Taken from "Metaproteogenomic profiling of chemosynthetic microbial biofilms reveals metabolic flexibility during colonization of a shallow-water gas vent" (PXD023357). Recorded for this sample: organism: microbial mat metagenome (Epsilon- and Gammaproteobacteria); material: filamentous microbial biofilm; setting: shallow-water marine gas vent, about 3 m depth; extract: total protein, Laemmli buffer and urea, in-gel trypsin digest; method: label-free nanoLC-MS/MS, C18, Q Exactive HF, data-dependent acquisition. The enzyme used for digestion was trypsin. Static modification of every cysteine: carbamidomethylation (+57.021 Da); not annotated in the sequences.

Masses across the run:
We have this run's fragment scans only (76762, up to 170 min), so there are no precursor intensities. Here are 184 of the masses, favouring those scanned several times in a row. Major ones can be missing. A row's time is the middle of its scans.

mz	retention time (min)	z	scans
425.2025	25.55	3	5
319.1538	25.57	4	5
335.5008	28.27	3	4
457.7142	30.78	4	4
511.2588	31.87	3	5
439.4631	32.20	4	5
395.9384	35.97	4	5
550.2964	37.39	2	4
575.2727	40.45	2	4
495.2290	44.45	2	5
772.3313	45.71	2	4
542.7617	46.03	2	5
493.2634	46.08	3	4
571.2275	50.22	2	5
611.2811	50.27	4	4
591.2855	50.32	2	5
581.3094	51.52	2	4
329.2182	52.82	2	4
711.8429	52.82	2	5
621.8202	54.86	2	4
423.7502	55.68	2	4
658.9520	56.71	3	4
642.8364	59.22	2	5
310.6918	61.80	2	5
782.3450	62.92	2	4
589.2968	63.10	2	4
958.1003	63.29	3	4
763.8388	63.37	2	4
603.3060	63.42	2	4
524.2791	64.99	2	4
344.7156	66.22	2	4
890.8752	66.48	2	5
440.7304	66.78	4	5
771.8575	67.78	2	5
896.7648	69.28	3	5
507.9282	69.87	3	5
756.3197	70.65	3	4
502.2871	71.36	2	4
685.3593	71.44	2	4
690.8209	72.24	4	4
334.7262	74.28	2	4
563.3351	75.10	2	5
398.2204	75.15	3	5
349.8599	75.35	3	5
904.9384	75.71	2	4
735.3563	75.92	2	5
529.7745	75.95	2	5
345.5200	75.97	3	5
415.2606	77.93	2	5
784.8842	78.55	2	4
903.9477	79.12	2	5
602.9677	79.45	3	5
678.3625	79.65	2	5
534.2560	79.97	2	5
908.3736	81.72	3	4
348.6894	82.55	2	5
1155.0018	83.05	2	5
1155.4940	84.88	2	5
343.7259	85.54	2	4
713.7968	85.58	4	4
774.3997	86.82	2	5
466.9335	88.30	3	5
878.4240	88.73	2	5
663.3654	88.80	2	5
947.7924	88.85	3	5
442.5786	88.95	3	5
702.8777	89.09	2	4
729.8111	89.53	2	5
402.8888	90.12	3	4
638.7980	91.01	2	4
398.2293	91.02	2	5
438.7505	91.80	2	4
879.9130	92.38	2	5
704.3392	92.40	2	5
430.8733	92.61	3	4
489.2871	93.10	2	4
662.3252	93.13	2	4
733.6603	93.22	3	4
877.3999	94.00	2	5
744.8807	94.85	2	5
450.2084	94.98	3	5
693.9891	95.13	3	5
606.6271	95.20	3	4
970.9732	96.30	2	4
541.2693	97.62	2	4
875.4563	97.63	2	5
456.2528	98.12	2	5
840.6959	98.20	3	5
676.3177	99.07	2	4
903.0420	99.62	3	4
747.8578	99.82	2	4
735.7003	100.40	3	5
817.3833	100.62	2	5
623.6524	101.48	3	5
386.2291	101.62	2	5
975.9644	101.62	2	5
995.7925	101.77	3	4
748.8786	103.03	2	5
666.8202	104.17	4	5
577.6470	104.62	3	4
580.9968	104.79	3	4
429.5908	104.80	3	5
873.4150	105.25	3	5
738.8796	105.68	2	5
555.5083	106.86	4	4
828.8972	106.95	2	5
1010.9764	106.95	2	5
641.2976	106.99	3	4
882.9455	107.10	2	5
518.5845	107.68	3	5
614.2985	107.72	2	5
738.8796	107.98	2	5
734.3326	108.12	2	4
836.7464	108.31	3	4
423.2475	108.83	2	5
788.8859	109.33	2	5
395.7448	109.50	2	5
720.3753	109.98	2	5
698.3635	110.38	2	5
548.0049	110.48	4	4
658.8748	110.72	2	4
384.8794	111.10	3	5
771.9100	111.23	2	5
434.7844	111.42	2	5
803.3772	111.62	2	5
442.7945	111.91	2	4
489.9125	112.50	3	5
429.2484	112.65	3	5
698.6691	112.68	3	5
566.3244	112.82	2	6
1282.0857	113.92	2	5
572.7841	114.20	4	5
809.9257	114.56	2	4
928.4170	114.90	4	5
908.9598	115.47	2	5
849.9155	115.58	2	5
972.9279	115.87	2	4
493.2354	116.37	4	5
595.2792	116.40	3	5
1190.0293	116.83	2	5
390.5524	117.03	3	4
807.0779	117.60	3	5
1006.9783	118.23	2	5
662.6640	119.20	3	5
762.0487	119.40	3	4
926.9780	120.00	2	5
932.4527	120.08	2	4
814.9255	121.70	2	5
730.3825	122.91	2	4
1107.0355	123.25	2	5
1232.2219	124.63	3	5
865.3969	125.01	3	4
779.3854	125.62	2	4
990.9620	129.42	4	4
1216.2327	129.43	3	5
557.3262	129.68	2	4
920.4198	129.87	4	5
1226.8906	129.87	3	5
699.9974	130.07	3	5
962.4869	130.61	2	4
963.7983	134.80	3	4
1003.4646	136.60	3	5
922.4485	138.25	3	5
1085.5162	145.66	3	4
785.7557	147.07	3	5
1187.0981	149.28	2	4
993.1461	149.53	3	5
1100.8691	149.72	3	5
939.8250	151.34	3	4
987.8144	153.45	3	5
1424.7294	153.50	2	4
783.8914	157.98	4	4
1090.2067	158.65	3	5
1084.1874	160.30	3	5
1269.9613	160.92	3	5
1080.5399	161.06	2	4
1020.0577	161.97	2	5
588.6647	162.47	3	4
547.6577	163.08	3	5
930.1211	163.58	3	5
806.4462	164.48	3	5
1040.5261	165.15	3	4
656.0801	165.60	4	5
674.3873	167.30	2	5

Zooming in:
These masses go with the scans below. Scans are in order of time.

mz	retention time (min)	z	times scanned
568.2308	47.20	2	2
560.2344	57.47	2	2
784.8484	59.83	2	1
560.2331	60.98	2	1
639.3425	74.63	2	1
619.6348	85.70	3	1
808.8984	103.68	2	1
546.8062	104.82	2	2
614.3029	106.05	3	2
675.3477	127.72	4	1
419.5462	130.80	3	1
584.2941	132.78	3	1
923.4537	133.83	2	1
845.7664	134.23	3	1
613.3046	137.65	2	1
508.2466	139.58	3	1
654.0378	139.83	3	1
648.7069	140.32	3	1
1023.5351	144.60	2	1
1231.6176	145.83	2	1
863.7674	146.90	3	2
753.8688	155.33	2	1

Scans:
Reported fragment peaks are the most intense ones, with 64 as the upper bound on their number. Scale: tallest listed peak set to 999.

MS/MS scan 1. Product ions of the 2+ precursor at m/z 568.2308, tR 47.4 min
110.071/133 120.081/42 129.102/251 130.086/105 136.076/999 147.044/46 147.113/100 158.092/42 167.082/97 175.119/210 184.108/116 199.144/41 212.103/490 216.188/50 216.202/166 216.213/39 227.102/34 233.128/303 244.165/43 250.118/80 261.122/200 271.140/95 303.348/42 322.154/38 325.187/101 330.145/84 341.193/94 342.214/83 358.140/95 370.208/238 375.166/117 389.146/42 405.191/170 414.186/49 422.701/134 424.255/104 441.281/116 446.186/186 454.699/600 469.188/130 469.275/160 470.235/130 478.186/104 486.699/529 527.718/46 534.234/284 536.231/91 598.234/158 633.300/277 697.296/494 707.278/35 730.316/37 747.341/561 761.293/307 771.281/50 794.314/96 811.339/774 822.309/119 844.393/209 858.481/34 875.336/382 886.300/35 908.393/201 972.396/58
Proposed sequence: YPNYEM(ox)M(ox)R
Probability correct: 0.99
Fragment matches:
136.076 → Imm-Y
811.339 → y6-CH4SO
454.699 → y7-CH4SO^2
486.699 → y7^2
697.296 → y5-CH4SO
875.336 → y6
761.293 → y5
233.128 → a2
534.234 → y4-CH4SO
175.119 → y1
908.393 → y7-CH4SO
261.122 → b2
405.191 → y3-CH4SO
598.234 → y4
469.188 → y3
375.166 → b3
478.186 → y7-NH3^2
358.140 → b3-NH3
536.231 → precursor-CH4SO^2
972.396 → y7
158.092 → y1-NH3
322.154 → y2

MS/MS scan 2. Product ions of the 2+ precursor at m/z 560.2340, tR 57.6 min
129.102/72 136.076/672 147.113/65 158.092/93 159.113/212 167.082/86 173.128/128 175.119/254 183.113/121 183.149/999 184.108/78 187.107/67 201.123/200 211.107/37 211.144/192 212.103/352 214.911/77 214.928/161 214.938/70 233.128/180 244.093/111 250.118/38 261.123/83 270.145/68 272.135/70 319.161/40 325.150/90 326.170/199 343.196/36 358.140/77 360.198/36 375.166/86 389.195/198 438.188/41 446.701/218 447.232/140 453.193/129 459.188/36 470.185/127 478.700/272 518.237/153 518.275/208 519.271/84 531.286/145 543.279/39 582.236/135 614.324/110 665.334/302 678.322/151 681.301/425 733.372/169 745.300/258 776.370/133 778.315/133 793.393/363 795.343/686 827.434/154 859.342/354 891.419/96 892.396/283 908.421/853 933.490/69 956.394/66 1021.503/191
Relative to scan 1, this peptide measures about 15.99 Da lighter. Recurring here: scan 1's b2, b3 and y1. Shifted by that mass: scan 1's y3 to 453.193, y4 to 582.236, y5 to 745.300, y6 to 859.342, y7 to 956.394.
Proposed sequence: YPNYEMM(ox)R
Probability correct: 0.50
Runners-up: YPNYEM(ox)MR (0.50)
The doubt is over which residue is modified.
Fragment matches for the first candidate:
795.343 → y6-CH4SO
136.076 → Imm-Y
681.301 → y5-CH4SO
859.342 → y6
892.396 → y7-CH4SO
478.700 → y7^2
745.300 → y5
175.119 → y1
446.701 → y7-CH4SO^2
389.195 → y3-CH4SO
233.128 → a2
518.237 → y4-CH4SO
582.236 → y4
453.193 → y3
470.185 → y7-NH3^2
158.092 → y1-NH3
375.166 → b3
261.123 → b2
358.140 → b3-NH3
956.394 → y7

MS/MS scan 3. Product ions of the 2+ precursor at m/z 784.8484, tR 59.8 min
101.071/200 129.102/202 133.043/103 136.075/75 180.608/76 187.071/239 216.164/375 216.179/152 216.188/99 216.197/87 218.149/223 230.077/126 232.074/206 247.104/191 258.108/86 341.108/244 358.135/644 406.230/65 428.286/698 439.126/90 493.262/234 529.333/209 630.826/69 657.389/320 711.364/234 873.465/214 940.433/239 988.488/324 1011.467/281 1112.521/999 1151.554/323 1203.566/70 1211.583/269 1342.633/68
Proposed sequence: GEACYDSEGATPLAK
Probability correct: 0.99
Fragment matches:
428.286 → y4
988.488 → y10
1151.554 → y11
657.389 → y7
187.071 → b2
218.149 → y2
873.465 → y9
529.333 → y5
129.102 → y1-H2O
133.043 → Imm-C(cam)
439.126 → int. CYD
258.108 → b3
136.075 → Imm-Y

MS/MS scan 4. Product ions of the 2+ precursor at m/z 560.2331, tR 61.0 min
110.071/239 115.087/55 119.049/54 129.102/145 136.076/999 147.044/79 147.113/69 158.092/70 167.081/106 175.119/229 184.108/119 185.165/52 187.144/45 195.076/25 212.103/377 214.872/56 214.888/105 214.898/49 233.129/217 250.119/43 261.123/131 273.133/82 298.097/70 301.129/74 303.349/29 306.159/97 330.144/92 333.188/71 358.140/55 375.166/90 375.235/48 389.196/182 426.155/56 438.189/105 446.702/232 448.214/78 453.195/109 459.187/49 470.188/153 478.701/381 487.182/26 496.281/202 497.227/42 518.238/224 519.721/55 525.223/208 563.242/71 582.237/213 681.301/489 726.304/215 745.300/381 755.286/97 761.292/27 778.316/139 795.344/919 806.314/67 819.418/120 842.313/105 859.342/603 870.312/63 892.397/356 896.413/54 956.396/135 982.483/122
Relative to scan 1, this peptide measures about 16.00 Da lighter. Shared peaks include scan 1's b2, b3 and y1. Moved by the same mass: that scan's y2 to 306.159, y3 to 453.195, y4 to 582.237, y5 to 745.300, y6 to 859.342.
Proposed sequence: YPNYEM(ox)MR
Probability correct: 0.90
Runners-up: YPNYEMM(ox)R (0.10)
The doubt is over which residue is modified.
Fragment matches for the first candidate:
136.076 → Imm-Y
795.344 → y6-CH4SO
859.342 → y6
681.301 → y5-CH4SO
478.701 → y7^2
745.300 → y5
892.397 → y7-CH4SO
446.702 → y7-CH4SO^2
175.119 → y1
518.238 → y4-CH4SO
233.129 → a2
582.237 → y4
389.196 → y3-CH4SO
470.188 → y7-NH3^2
956.396 → y7
261.123 → b2
453.195 → y3
842.313 → y6-NH3
306.159 → y2
375.166 → b3
158.092 → y1-NH3
358.140 → b3-NH3

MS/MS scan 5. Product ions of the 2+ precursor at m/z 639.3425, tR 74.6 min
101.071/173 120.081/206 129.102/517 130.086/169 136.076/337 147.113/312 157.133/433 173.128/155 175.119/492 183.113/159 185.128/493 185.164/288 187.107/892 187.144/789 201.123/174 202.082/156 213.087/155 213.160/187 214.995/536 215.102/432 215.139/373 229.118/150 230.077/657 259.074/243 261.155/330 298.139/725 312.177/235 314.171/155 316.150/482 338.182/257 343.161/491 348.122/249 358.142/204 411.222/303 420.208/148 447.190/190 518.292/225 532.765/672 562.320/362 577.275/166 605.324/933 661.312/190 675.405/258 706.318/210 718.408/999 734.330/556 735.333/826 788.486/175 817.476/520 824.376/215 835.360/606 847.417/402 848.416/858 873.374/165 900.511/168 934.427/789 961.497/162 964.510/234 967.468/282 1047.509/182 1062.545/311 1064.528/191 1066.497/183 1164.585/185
Proposed sequence: IAEM(ox)VLSGSINK
Probability correct: 0.99
Fragment matches:
718.408 → y7
605.324 → y6
817.476 → y8
129.102 → y1-H2O
185.128 → b2
157.133 → a2
261.155 → y2
147.113 → y1
348.122 → int. AEM(ox)
964.510 → y9
518.292 → y5
447.190 → int. AEM(ox)V
1164.585 → y11
130.086 → y1-NH3
900.511 → y9-CH4SO
314.171 → b3

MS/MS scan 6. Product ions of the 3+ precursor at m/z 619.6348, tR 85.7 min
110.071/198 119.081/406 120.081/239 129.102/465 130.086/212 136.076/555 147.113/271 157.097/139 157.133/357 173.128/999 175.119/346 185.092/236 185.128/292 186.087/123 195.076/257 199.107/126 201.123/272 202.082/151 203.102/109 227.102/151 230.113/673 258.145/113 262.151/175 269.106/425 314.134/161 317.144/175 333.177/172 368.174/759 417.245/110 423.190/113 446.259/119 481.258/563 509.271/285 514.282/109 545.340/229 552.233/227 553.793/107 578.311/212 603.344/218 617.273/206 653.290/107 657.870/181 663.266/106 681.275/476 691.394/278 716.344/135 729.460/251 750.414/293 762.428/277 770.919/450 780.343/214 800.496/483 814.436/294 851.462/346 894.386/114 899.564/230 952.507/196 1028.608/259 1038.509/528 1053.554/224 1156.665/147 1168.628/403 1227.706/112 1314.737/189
Proposed sequence: MHVIPLANSNVEEM(ox)EK
Probability correct: 0.99
Fragment matches:
368.174 → b3
481.258 → b4
681.275 → y5
129.102 → y1-H2O
269.106 → b2
691.394 → b6
762.428 → b7
147.113 → y1
552.233 → y4
780.343 → y6
130.086 → y1-NH3
578.311 → b5
617.273 → y5-CH4SO
110.071 → Imm-H
716.344 → y6-CH4SO
894.386 → y7
423.190 → y3
258.145 → y2-H2O
663.266 → y5-H2O

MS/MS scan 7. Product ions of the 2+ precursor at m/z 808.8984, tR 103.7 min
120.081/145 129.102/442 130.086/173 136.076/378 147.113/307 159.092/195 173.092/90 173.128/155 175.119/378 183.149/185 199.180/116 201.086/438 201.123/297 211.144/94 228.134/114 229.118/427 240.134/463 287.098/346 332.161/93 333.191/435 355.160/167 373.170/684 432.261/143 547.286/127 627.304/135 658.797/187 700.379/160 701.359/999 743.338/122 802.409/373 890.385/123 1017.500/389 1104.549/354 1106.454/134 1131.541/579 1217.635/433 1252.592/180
Proposed sequence: GSVEINSQTPGN(deam)VWK
Probability correct: 0.98
Fragment matches:
701.359 → y6
373.170 → b4
1131.541 → y10
129.102 → y1-H2O
333.191 → y2
229.118 → int. VE
1017.500 → y9
802.409 → y7
147.113 → y1
201.123 → int. VE-CO
159.092 → Imm-W
130.086 → y1-NH3
355.160 → b4-H2O
432.261 → y3
547.286 → y4
228.134 → int. IN

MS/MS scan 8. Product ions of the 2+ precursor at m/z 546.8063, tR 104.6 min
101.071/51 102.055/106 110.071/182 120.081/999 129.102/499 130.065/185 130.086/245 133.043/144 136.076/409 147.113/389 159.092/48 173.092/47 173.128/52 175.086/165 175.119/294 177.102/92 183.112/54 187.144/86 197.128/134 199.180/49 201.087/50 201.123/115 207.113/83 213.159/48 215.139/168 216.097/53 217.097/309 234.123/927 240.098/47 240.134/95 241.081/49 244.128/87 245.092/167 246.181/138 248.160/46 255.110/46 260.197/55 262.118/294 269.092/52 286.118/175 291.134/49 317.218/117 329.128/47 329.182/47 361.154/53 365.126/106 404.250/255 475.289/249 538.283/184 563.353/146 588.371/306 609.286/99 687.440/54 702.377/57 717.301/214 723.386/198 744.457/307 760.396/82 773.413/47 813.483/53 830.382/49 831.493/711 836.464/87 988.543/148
Proposed sequence: NFSGVIASGLK
Probability correct: 0.99
Fragment matches:
120.081 → Imm-F
234.123 → a2
831.493 → y9
129.102 → y1-H2O
147.113 → y1
744.457 → y8
588.371 → y6
262.118 → b2
404.250 → y4
475.289 → y5
130.086 → y1-NH3
245.092 → b2-NH3
317.218 → y3
244.128 → int. SGV
260.197 → y2
687.440 → y7
813.483 → y9-H2O
216.097 → int. ASG
213.159 → int. VI
329.182 → int. IASG

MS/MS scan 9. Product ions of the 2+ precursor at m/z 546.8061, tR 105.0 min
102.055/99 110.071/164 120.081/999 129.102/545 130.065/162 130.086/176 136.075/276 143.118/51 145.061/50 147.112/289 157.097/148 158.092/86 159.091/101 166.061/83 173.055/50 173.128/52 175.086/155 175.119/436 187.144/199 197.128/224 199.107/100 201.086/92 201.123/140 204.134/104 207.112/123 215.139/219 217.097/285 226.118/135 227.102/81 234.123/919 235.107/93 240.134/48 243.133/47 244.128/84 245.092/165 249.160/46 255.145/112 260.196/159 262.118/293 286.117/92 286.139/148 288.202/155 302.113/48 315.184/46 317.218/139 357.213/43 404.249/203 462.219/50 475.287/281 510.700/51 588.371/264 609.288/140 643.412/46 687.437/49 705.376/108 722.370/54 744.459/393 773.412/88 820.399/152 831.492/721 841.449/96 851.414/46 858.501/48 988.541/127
Same precursor as scan 8 and at about the same time. Recurring here: scan 8's y2, y3, y4, y5, y6, y7, y8 and y9.
Proposed sequence: NFSGVIASGLK
Probability correct: 0.99
Fragment matches:
120.081 → Imm-F
234.123 → a2
831.492 → y9
129.102 → y1-H2O
744.459 → y8
262.118 → b2
147.112 → y1
217.097 → int. FS-H2O
475.287 → y5
588.371 → y6
404.249 → y4
130.086 → y1-NH3
245.092 → b2-NH3
260.196 → y2
157.097 → int. GV
317.218 → y3
226.118 → int. SGV-H2O
207.112 → int. FS-CO
235.107 → int. FS
244.128 → int. SGV
145.061 → int. SG
687.437 → y7
357.213 → int. SGVI

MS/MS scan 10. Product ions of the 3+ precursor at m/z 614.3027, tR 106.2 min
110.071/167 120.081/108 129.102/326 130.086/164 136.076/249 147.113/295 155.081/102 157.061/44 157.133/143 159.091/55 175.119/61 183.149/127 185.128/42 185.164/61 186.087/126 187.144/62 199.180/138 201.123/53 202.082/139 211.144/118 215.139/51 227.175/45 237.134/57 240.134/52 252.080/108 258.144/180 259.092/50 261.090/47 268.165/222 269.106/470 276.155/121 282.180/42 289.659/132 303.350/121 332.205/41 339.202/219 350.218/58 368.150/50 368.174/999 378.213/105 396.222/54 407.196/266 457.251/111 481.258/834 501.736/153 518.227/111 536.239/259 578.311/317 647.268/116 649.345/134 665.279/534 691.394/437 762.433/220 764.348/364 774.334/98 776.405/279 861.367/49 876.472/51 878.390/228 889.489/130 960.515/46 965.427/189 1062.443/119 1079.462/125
Compared with scan 6, this peptide measures about 16.00 Da lighter. The peaks in common include scan 6's b2, b3, b4, b5, b6, b7 and y1. Moved by the same mass: scan 6's y3 to 407.196, y4 to 536.239, y5 to 665.279, y6 to 764.348, y7 to 878.390.
Proposed sequence: MHVIPLANSNVEEMEK
Probability correct: 0.99
Fragment matches:
368.174 → b3
481.258 → b4
665.279 → y5
269.106 → b2
691.394 → b6
764.348 → y6
129.102 → y1-H2O
578.311 → b5
147.113 → y1
407.196 → y3
536.239 → y4
878.390 → y7
762.433 → b7
965.427 → y8
258.144 → y2-H2O
110.071 → Imm-H
130.086 → y1-NH3
157.133 → int. LA-CO
202.082 → int. NS
289.659 → b5^2
183.149 → int. IP-CO
186.087 → int. AN
1079.462 → y9
276.155 → y2
1062.443 → y9-NH3
211.144 → int. IP
647.268 → y5-H2O
518.227 → y4-H2O
350.218 → int. HVI
237.134 → int. HV
396.222 → int. PLAN
876.472 → b8
259.092 → int. EE
861.367 → y7-NH3
261.090 → int. EM
282.180 → int. PLA
185.128 → int. LA

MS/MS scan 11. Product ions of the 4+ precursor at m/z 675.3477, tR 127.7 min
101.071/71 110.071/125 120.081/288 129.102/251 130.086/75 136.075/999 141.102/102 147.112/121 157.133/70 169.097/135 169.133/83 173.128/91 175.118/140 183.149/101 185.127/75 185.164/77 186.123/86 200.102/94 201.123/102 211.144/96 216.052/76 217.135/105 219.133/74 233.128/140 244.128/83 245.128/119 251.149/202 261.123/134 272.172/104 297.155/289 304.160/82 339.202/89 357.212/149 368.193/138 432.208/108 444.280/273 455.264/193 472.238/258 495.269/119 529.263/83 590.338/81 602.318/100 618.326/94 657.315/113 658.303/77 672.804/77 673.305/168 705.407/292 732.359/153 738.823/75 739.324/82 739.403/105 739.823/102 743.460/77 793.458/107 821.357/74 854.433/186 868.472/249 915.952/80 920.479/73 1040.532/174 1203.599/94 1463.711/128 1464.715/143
Proposed sequence: no peptide assigned

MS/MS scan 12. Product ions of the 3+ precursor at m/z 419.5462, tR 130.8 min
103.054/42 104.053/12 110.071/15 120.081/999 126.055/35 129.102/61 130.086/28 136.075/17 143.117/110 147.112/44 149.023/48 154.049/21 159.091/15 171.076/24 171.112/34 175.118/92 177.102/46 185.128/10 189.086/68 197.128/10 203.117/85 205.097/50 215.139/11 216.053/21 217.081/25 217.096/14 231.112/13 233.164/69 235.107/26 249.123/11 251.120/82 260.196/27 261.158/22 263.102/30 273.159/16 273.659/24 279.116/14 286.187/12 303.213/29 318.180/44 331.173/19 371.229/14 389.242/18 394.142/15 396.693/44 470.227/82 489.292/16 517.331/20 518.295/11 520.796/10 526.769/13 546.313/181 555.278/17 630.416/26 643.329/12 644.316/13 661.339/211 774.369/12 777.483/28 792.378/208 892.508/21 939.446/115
Proposed sequence: unassigned

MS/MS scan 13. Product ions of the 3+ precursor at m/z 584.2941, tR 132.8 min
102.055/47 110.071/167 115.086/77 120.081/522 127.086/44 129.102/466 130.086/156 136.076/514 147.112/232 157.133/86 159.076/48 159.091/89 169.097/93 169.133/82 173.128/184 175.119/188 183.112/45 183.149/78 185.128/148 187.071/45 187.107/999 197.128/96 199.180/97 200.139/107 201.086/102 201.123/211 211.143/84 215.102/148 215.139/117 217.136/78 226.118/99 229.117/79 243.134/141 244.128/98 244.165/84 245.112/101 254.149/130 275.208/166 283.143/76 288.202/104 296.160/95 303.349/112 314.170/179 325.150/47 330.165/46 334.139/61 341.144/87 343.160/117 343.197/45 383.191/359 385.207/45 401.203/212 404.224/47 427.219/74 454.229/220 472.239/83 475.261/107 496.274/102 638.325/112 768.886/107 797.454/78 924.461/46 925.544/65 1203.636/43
Proposed sequence: DVDAFYDKFFLDKK
Probability correct: 0.90
Fragment matches:
187.107 → a2
120.081 → Imm-F
136.076 → Imm-Y
129.102 → y1-H2O
147.112 → y1
275.208 → y2
130.086 → y1-NH3
215.102 → b2
768.886 → y12^2
797.454 → y6
925.544 → y7
334.139 → int. DAF
1203.636 → y9

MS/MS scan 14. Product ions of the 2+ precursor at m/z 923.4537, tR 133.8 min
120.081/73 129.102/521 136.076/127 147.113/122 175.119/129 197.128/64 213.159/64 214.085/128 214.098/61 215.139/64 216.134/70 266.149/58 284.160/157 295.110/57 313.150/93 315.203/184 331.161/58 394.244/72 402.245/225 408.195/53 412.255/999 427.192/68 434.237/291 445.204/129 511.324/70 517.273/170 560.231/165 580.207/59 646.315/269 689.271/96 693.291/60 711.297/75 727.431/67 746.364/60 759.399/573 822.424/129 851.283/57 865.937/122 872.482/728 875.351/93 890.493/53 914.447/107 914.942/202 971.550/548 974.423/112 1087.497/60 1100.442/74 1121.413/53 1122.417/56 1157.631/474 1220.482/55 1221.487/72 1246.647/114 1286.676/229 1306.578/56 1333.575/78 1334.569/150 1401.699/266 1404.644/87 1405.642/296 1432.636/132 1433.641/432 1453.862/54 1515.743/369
Proposed sequence: DSKNDQ(deam)WVILEDNLR
Probability correct: 0.99
Fragment matches:
872.482 → y7
759.399 → y6
971.550 → y8
1157.631 → y9
1515.743 → y12
646.315 → y5
1401.699 → y11
1286.676 → y10
402.245 → y3
914.942 → precursor-NH3^2
517.273 → y4
560.231 → b5
175.119 → y1
822.424 → y13^2
445.204 → b4
865.937 → y14^2
974.423 → b8
914.447 → precursor-H2O^2
689.271 → b6
313.150 → b3-H2O
875.351 → b7
216.134 → int. SK
427.192 → b4-H2O
213.159 → int. VI
1087.497 → b9
331.161 → b3

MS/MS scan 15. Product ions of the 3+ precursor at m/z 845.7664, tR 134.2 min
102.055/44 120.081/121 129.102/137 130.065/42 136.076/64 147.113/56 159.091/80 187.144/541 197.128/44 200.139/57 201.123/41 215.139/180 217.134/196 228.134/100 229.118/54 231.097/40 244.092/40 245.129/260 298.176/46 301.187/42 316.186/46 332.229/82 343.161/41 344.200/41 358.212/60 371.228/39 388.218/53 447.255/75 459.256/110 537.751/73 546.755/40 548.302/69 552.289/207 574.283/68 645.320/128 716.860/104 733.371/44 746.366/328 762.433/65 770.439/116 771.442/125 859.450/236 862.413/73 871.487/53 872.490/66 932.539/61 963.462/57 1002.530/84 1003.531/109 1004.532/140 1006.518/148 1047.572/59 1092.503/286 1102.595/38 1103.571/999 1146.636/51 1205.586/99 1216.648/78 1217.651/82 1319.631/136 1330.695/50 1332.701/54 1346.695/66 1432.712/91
Proposed sequence: KELSSSTETEINLPFITADASGPK
Probability correct: 0.99
Fragment matches:
1103.571 → y11
187.144 → int. IT-CO
746.366 → y8
1092.503 → b10
245.129 → int. PF
859.450 → y9
552.289 → y11^2
217.134 → int. PF-CO
215.139 → int. IT
1006.518 → y10
129.102 → y1-H2O
1319.631 → b12
645.320 → y7
120.081 → Imm-F
459.256 → y5
716.860 → b13^2
228.134 → int. IN
1205.586 → b11
1432.712 → b13
1217.651 → y12 iso1
1216.648 → y12
537.751 → b10-H2O^2
862.413 → b8
574.283 → y6
358.212 → int. LPF
200.139 → int. IN-CO
963.462 → b9
147.113 → y1
388.218 → y4
1330.695 → y13
733.371 → b7
102.055 → Imm-E
197.128 → int. IT-H2O
301.187 → y3
201.123 → int. LS
546.755 → b10^2
231.097 → int. TE
371.228 → b3

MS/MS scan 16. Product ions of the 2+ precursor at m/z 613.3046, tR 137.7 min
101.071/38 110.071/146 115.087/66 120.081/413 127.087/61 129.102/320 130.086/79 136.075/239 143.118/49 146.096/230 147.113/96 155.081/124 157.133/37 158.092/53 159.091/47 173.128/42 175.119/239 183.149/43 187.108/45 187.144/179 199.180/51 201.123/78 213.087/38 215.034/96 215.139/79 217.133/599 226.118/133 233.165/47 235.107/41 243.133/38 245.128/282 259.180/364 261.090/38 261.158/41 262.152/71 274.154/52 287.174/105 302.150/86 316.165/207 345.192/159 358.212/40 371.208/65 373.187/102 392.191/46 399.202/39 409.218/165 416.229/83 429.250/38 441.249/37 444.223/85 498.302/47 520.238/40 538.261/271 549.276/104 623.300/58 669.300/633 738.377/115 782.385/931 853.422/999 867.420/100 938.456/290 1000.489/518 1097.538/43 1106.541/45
Proposed sequence: AGPFALMEFSR
Probability correct: 0.99
Fragment matches:
853.422 → y7
782.385 → y6
669.300 → y5
217.133 → int. PF-CO
1000.489 → y8
120.081 → Imm-F
245.128 → int. PF
538.261 → y4
175.119 → y1
316.165 → int. PFA
409.218 → y3
345.192 → a4
226.118 → b3
155.081 → int. GP
549.276 → y9^2
373.187 → b4
302.150 → int. GPF
444.223 → b5
416.229 → a5
262.152 → y2
127.087 → int. GP-CO
158.092 → y1-NH3
392.191 → y3-NH3
1097.538 → y9
235.107 → int. FS
429.250 → int. PFAL
261.090 → int. ME
101.071 → a2

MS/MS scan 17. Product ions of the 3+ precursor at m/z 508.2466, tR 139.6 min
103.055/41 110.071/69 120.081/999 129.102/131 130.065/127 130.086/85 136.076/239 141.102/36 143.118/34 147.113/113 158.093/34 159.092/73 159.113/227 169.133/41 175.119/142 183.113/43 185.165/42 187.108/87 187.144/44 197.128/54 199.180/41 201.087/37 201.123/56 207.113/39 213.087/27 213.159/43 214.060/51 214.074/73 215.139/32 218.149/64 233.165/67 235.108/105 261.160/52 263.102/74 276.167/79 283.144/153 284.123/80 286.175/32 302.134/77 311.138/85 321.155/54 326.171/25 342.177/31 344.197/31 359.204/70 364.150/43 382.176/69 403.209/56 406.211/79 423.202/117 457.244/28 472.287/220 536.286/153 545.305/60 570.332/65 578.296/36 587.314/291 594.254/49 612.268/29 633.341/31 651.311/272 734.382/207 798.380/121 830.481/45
Proposed sequence: FYAETLFDLM(ox)TR
Probability correct: 0.99
Fragment matches:
120.081 → Imm-F
587.314 → y5-CH4SO
651.311 → y5
136.076 → Imm-Y
472.287 → y4-CH4SO
734.382 → y6-CH4SO
536.286 → y4
283.144 → a2
175.119 → y1
798.380 → y6
423.202 → y3
235.108 → int. YA
311.138 → b2
284.123 → int. AET-H2O
276.167 → y2
302.134 → int. AET
263.102 → int. FD
359.204 → y3-CH4SO
382.176 → b3
233.165 → int. LF-CO
197.128 → int. TL-H2O
261.160 → int. LF
594.254 → b5-H2O
187.144 → int. TL-CO
364.150 → int. YAE
207.113 → int. YA-CO
201.087 → int. AE
158.093 → y1-NH3
215.139 → int. TL
612.268 → b5

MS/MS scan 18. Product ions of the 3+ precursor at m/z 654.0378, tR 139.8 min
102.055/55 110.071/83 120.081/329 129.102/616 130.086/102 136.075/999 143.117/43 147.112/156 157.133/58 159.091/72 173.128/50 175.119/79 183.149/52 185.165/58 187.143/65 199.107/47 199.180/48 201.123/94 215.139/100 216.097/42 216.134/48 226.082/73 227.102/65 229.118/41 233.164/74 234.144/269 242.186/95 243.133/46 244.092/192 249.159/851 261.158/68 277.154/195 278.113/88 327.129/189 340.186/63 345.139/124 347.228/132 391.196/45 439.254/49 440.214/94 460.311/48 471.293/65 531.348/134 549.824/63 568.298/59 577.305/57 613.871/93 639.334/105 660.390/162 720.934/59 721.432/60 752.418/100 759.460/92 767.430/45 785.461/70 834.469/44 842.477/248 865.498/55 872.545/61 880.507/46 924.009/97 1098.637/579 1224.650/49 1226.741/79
Proposed sequence: LYNETLKP(ox)ALIEALVEK
Probability correct: 0.35
Runners-up: something unlisted (0.65)
Fragment matches:
136.075 → Imm-Y
249.159 → a2
129.102 → y1-H2O
1098.637 → y10
842.477 → y15^2
277.154 → b2
244.092 → int. NE
327.129 → int. NET-H2O
147.112 → y1
345.139 → int. NET
130.086 → y1-NH3
215.139 → int. TL
924.009 → y16^2
242.186 → int. LK
201.123 → int. VE-CO
613.871 → y11^2
278.113 → int. YN
1226.741 → y11
226.082 → int. NE-H2O
785.461 → y14^2
187.143 → int. TL-CO
549.824 → y10^2
721.432 → y13^2 iso1
720.934 → y13^2
102.055 → Imm-E
243.133 → int. IE
391.196 → b3
834.469 → b15-NH3^2
216.097 → int. NE-CO
229.118 → int. VE

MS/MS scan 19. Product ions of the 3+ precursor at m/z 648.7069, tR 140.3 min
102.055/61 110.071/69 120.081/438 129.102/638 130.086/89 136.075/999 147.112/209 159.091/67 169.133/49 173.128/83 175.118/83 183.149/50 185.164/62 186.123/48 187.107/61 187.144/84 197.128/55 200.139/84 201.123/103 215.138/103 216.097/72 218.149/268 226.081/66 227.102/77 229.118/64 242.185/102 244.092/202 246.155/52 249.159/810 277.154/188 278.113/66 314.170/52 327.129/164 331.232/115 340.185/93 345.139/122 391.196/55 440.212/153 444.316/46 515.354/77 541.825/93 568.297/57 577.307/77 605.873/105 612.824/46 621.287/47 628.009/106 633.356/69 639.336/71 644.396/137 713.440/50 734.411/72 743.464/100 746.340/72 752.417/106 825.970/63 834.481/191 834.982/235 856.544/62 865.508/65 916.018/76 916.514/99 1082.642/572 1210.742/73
Proposed sequence: LYNETLKPALIEALVEK
Probability correct: 0.99
Fragment matches:
136.075 → Imm-Y
249.159 → a2
129.102 → y1-H2O
1082.642 → y10
834.982 → b15^2
147.112 → y1
244.092 → int. NE
834.481 → y15^2
277.154 → b2
327.129 → int. NET-H2O
345.139 → int. NET
605.873 → y11^2
215.138 → int. TL
201.123 → int. VE-CO
242.185 → int. LK
916.514 → y16^2 iso1
541.825 → y10^2
130.086 → y1-NH3
187.144 → int. TL-CO
916.018 → y16^2
1210.742 → y11
216.097 → int. NE-CO
278.113 → int. YN
226.081 → int. NE-H2O
229.118 → int. VE
825.970 → b15-H2O^2
102.055 → Imm-E
391.196 → b3
197.128 → int. TL-H2O
314.170 → int. IEA
621.287 → b5

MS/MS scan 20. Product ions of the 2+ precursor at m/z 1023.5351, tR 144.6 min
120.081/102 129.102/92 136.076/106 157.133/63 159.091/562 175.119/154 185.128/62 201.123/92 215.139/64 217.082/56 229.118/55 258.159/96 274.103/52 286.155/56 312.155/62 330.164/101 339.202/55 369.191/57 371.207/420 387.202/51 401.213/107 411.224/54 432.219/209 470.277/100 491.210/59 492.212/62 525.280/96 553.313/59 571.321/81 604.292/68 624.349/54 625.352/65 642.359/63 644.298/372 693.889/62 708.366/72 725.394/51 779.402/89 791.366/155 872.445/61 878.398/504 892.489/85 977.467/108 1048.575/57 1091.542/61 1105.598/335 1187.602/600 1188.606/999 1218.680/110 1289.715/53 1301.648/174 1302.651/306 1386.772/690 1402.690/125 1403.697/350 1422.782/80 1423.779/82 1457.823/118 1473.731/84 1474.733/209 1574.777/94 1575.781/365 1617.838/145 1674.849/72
Proposed sequence: IDTVCAPALGGVLAGYELAR
Probability correct: 0.99
Fragment matches:
1386.772 → y14
1105.598 → y11
175.119 → y1
1617.838 → y16
1218.680 → y12
136.076 → Imm-Y
330.164 → b3
201.123 → a2
779.402 → y7
892.489 → y8
708.366 → y6
312.155 → b3-H2O
693.889 → y14^2
1048.575 → y10
229.118 → b2
339.202 → int. PALG
411.224 → b4-H2O
1289.715 → y13
Likely also present: ALWVTATNPLVSFPDQER (2+, m/z 1022.53): b2 185.128, b3 371.207, y3 432.219, b4 470.277, b5 571.321, b6 642.359, y5 644.298, y6 791.366, y7 878.398, y8 977.467, y10 1187.602, y11 1301.648, y12 1402.690, y13 1473.731, y14 1574.777

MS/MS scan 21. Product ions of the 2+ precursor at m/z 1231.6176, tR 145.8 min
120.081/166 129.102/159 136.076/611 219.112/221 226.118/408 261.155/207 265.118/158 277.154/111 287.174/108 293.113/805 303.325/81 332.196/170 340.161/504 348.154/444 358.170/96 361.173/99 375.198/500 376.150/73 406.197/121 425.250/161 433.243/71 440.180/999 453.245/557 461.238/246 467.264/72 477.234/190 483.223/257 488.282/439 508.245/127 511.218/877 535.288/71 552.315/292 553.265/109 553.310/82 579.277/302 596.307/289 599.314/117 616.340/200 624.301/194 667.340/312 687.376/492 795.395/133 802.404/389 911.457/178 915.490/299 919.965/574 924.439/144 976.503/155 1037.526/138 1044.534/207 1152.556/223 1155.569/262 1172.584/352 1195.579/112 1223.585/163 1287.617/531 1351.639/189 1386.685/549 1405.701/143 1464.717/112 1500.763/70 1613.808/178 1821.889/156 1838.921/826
Proposed sequence: none found

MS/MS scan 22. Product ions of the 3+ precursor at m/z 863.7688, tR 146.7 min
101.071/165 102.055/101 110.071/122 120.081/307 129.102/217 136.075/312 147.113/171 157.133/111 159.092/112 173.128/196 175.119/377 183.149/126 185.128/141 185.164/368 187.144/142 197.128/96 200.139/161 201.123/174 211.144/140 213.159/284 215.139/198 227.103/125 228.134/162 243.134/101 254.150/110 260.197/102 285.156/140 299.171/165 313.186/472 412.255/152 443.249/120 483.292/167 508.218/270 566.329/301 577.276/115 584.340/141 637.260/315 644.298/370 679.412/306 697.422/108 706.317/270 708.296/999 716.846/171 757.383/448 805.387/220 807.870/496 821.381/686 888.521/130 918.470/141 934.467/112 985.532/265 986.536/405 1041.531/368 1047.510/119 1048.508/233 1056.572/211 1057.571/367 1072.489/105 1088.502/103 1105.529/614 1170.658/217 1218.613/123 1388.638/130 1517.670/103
Proposed sequence: IAQVATISANSDEAIGDLIAEAMER picked at isotope +1
Probability correct: 0.90
Fragment matches:
313.186 → b3
175.119 → y1
1057.571 → b11 iso1
679.412 → b7-H2O
566.329 → b6-H2O
706.317 → y6
1048.508 → y9 iso1
1056.572 → b11
483.292 → b5
101.071 → Imm-Q
412.255 → b4
185.128 → b2
584.340 → b6
1047.510 → y9
157.133 → a2
697.422 → b7
102.055 → Imm-E

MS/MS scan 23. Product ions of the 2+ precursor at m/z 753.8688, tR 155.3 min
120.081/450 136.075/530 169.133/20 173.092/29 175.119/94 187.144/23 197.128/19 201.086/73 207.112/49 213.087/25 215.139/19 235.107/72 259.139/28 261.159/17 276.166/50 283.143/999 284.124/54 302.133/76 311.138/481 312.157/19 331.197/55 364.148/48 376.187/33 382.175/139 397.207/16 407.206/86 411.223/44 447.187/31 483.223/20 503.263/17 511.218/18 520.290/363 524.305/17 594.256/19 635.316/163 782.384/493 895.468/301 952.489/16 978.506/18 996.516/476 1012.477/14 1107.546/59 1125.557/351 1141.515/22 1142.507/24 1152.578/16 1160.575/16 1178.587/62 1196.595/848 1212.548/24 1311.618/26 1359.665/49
Relative to scan 17, this peptide measures about 15.99 Da lighter. Recurring here: that scan's b2, b3, y1 and y2. Shifted by that mass: scan 17's y3 to 407.206, y4 to 520.290, y5 to 635.316, y6 to 782.384.
Proposed sequence: FYAETLFDLMTR
Probability correct: 0.99
Fragment matches:
283.143 → a2
1196.595 → y10
136.075 → Imm-Y
782.384 → y6
311.138 → b2
996.516 → y8
120.081 → Imm-F
520.290 → y4
1125.557 → y9
895.468 → y7
635.316 → y5
382.175 → b3
175.119 → y1
407.206 → y3
302.133 → int. AET
201.086 → int. AE
235.107 → int. YA
1178.587 → y10-H2O
1107.546 → y9-H2O
284.124 → int. AET-H2O
276.166 → y2
1359.665 → y11
207.112 → int. YA-CO
364.148 → int. YAE
376.187 → int. LFD
173.092 → int. AE-CO
259.139 → y2-NH3
187.144 → int. TL-CO
483.223 → a4
197.128 → int. TL-H2O
215.139 → int. TL
594.256 → b5-H2O
511.218 → b4
978.506 → y8-H2O
503.263 → y4-NH3
261.159 → int. LF

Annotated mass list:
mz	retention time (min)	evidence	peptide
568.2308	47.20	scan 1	YPNYEM(ox)M(ox)R
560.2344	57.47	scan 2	YPNYEMM(ox)R (site uncertain)
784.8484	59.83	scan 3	GEACYDSEGATPLAK
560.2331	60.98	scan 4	YPNYEM(ox)MR (site uncertain)
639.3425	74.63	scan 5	IAEM(ox)VLSGSINK
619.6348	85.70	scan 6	MHVIPLANSNVEEM(ox)EK
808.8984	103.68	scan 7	GSVEINSQTPGN(deam)VWK
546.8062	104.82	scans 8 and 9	NFSGVIASGLK
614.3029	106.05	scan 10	MHVIPLANSNVEEMEK
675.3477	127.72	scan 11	unassigned
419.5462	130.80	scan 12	unassigned
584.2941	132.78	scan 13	DVDAFYDKFFLDKK
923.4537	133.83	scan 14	DSKNDQ(deam)WVILEDNLR
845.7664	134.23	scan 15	KELSSSTETEINLPFITADASGPK
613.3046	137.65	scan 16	AGPFALMEFSR
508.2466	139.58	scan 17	FYAETLFDLM(ox)TR
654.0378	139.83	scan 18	LYNETLKP(ox)ALIEALVEK (only a guess)
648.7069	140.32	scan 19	LYNETLKPALIEALVEK
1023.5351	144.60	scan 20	IDTVCAPALGGVLAGYELAR
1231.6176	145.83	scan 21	unassigned
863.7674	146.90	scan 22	IAQVATISANSDEAIGDLIAEAMER picked at isotope +1
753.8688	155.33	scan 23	FYAETLFDLMTR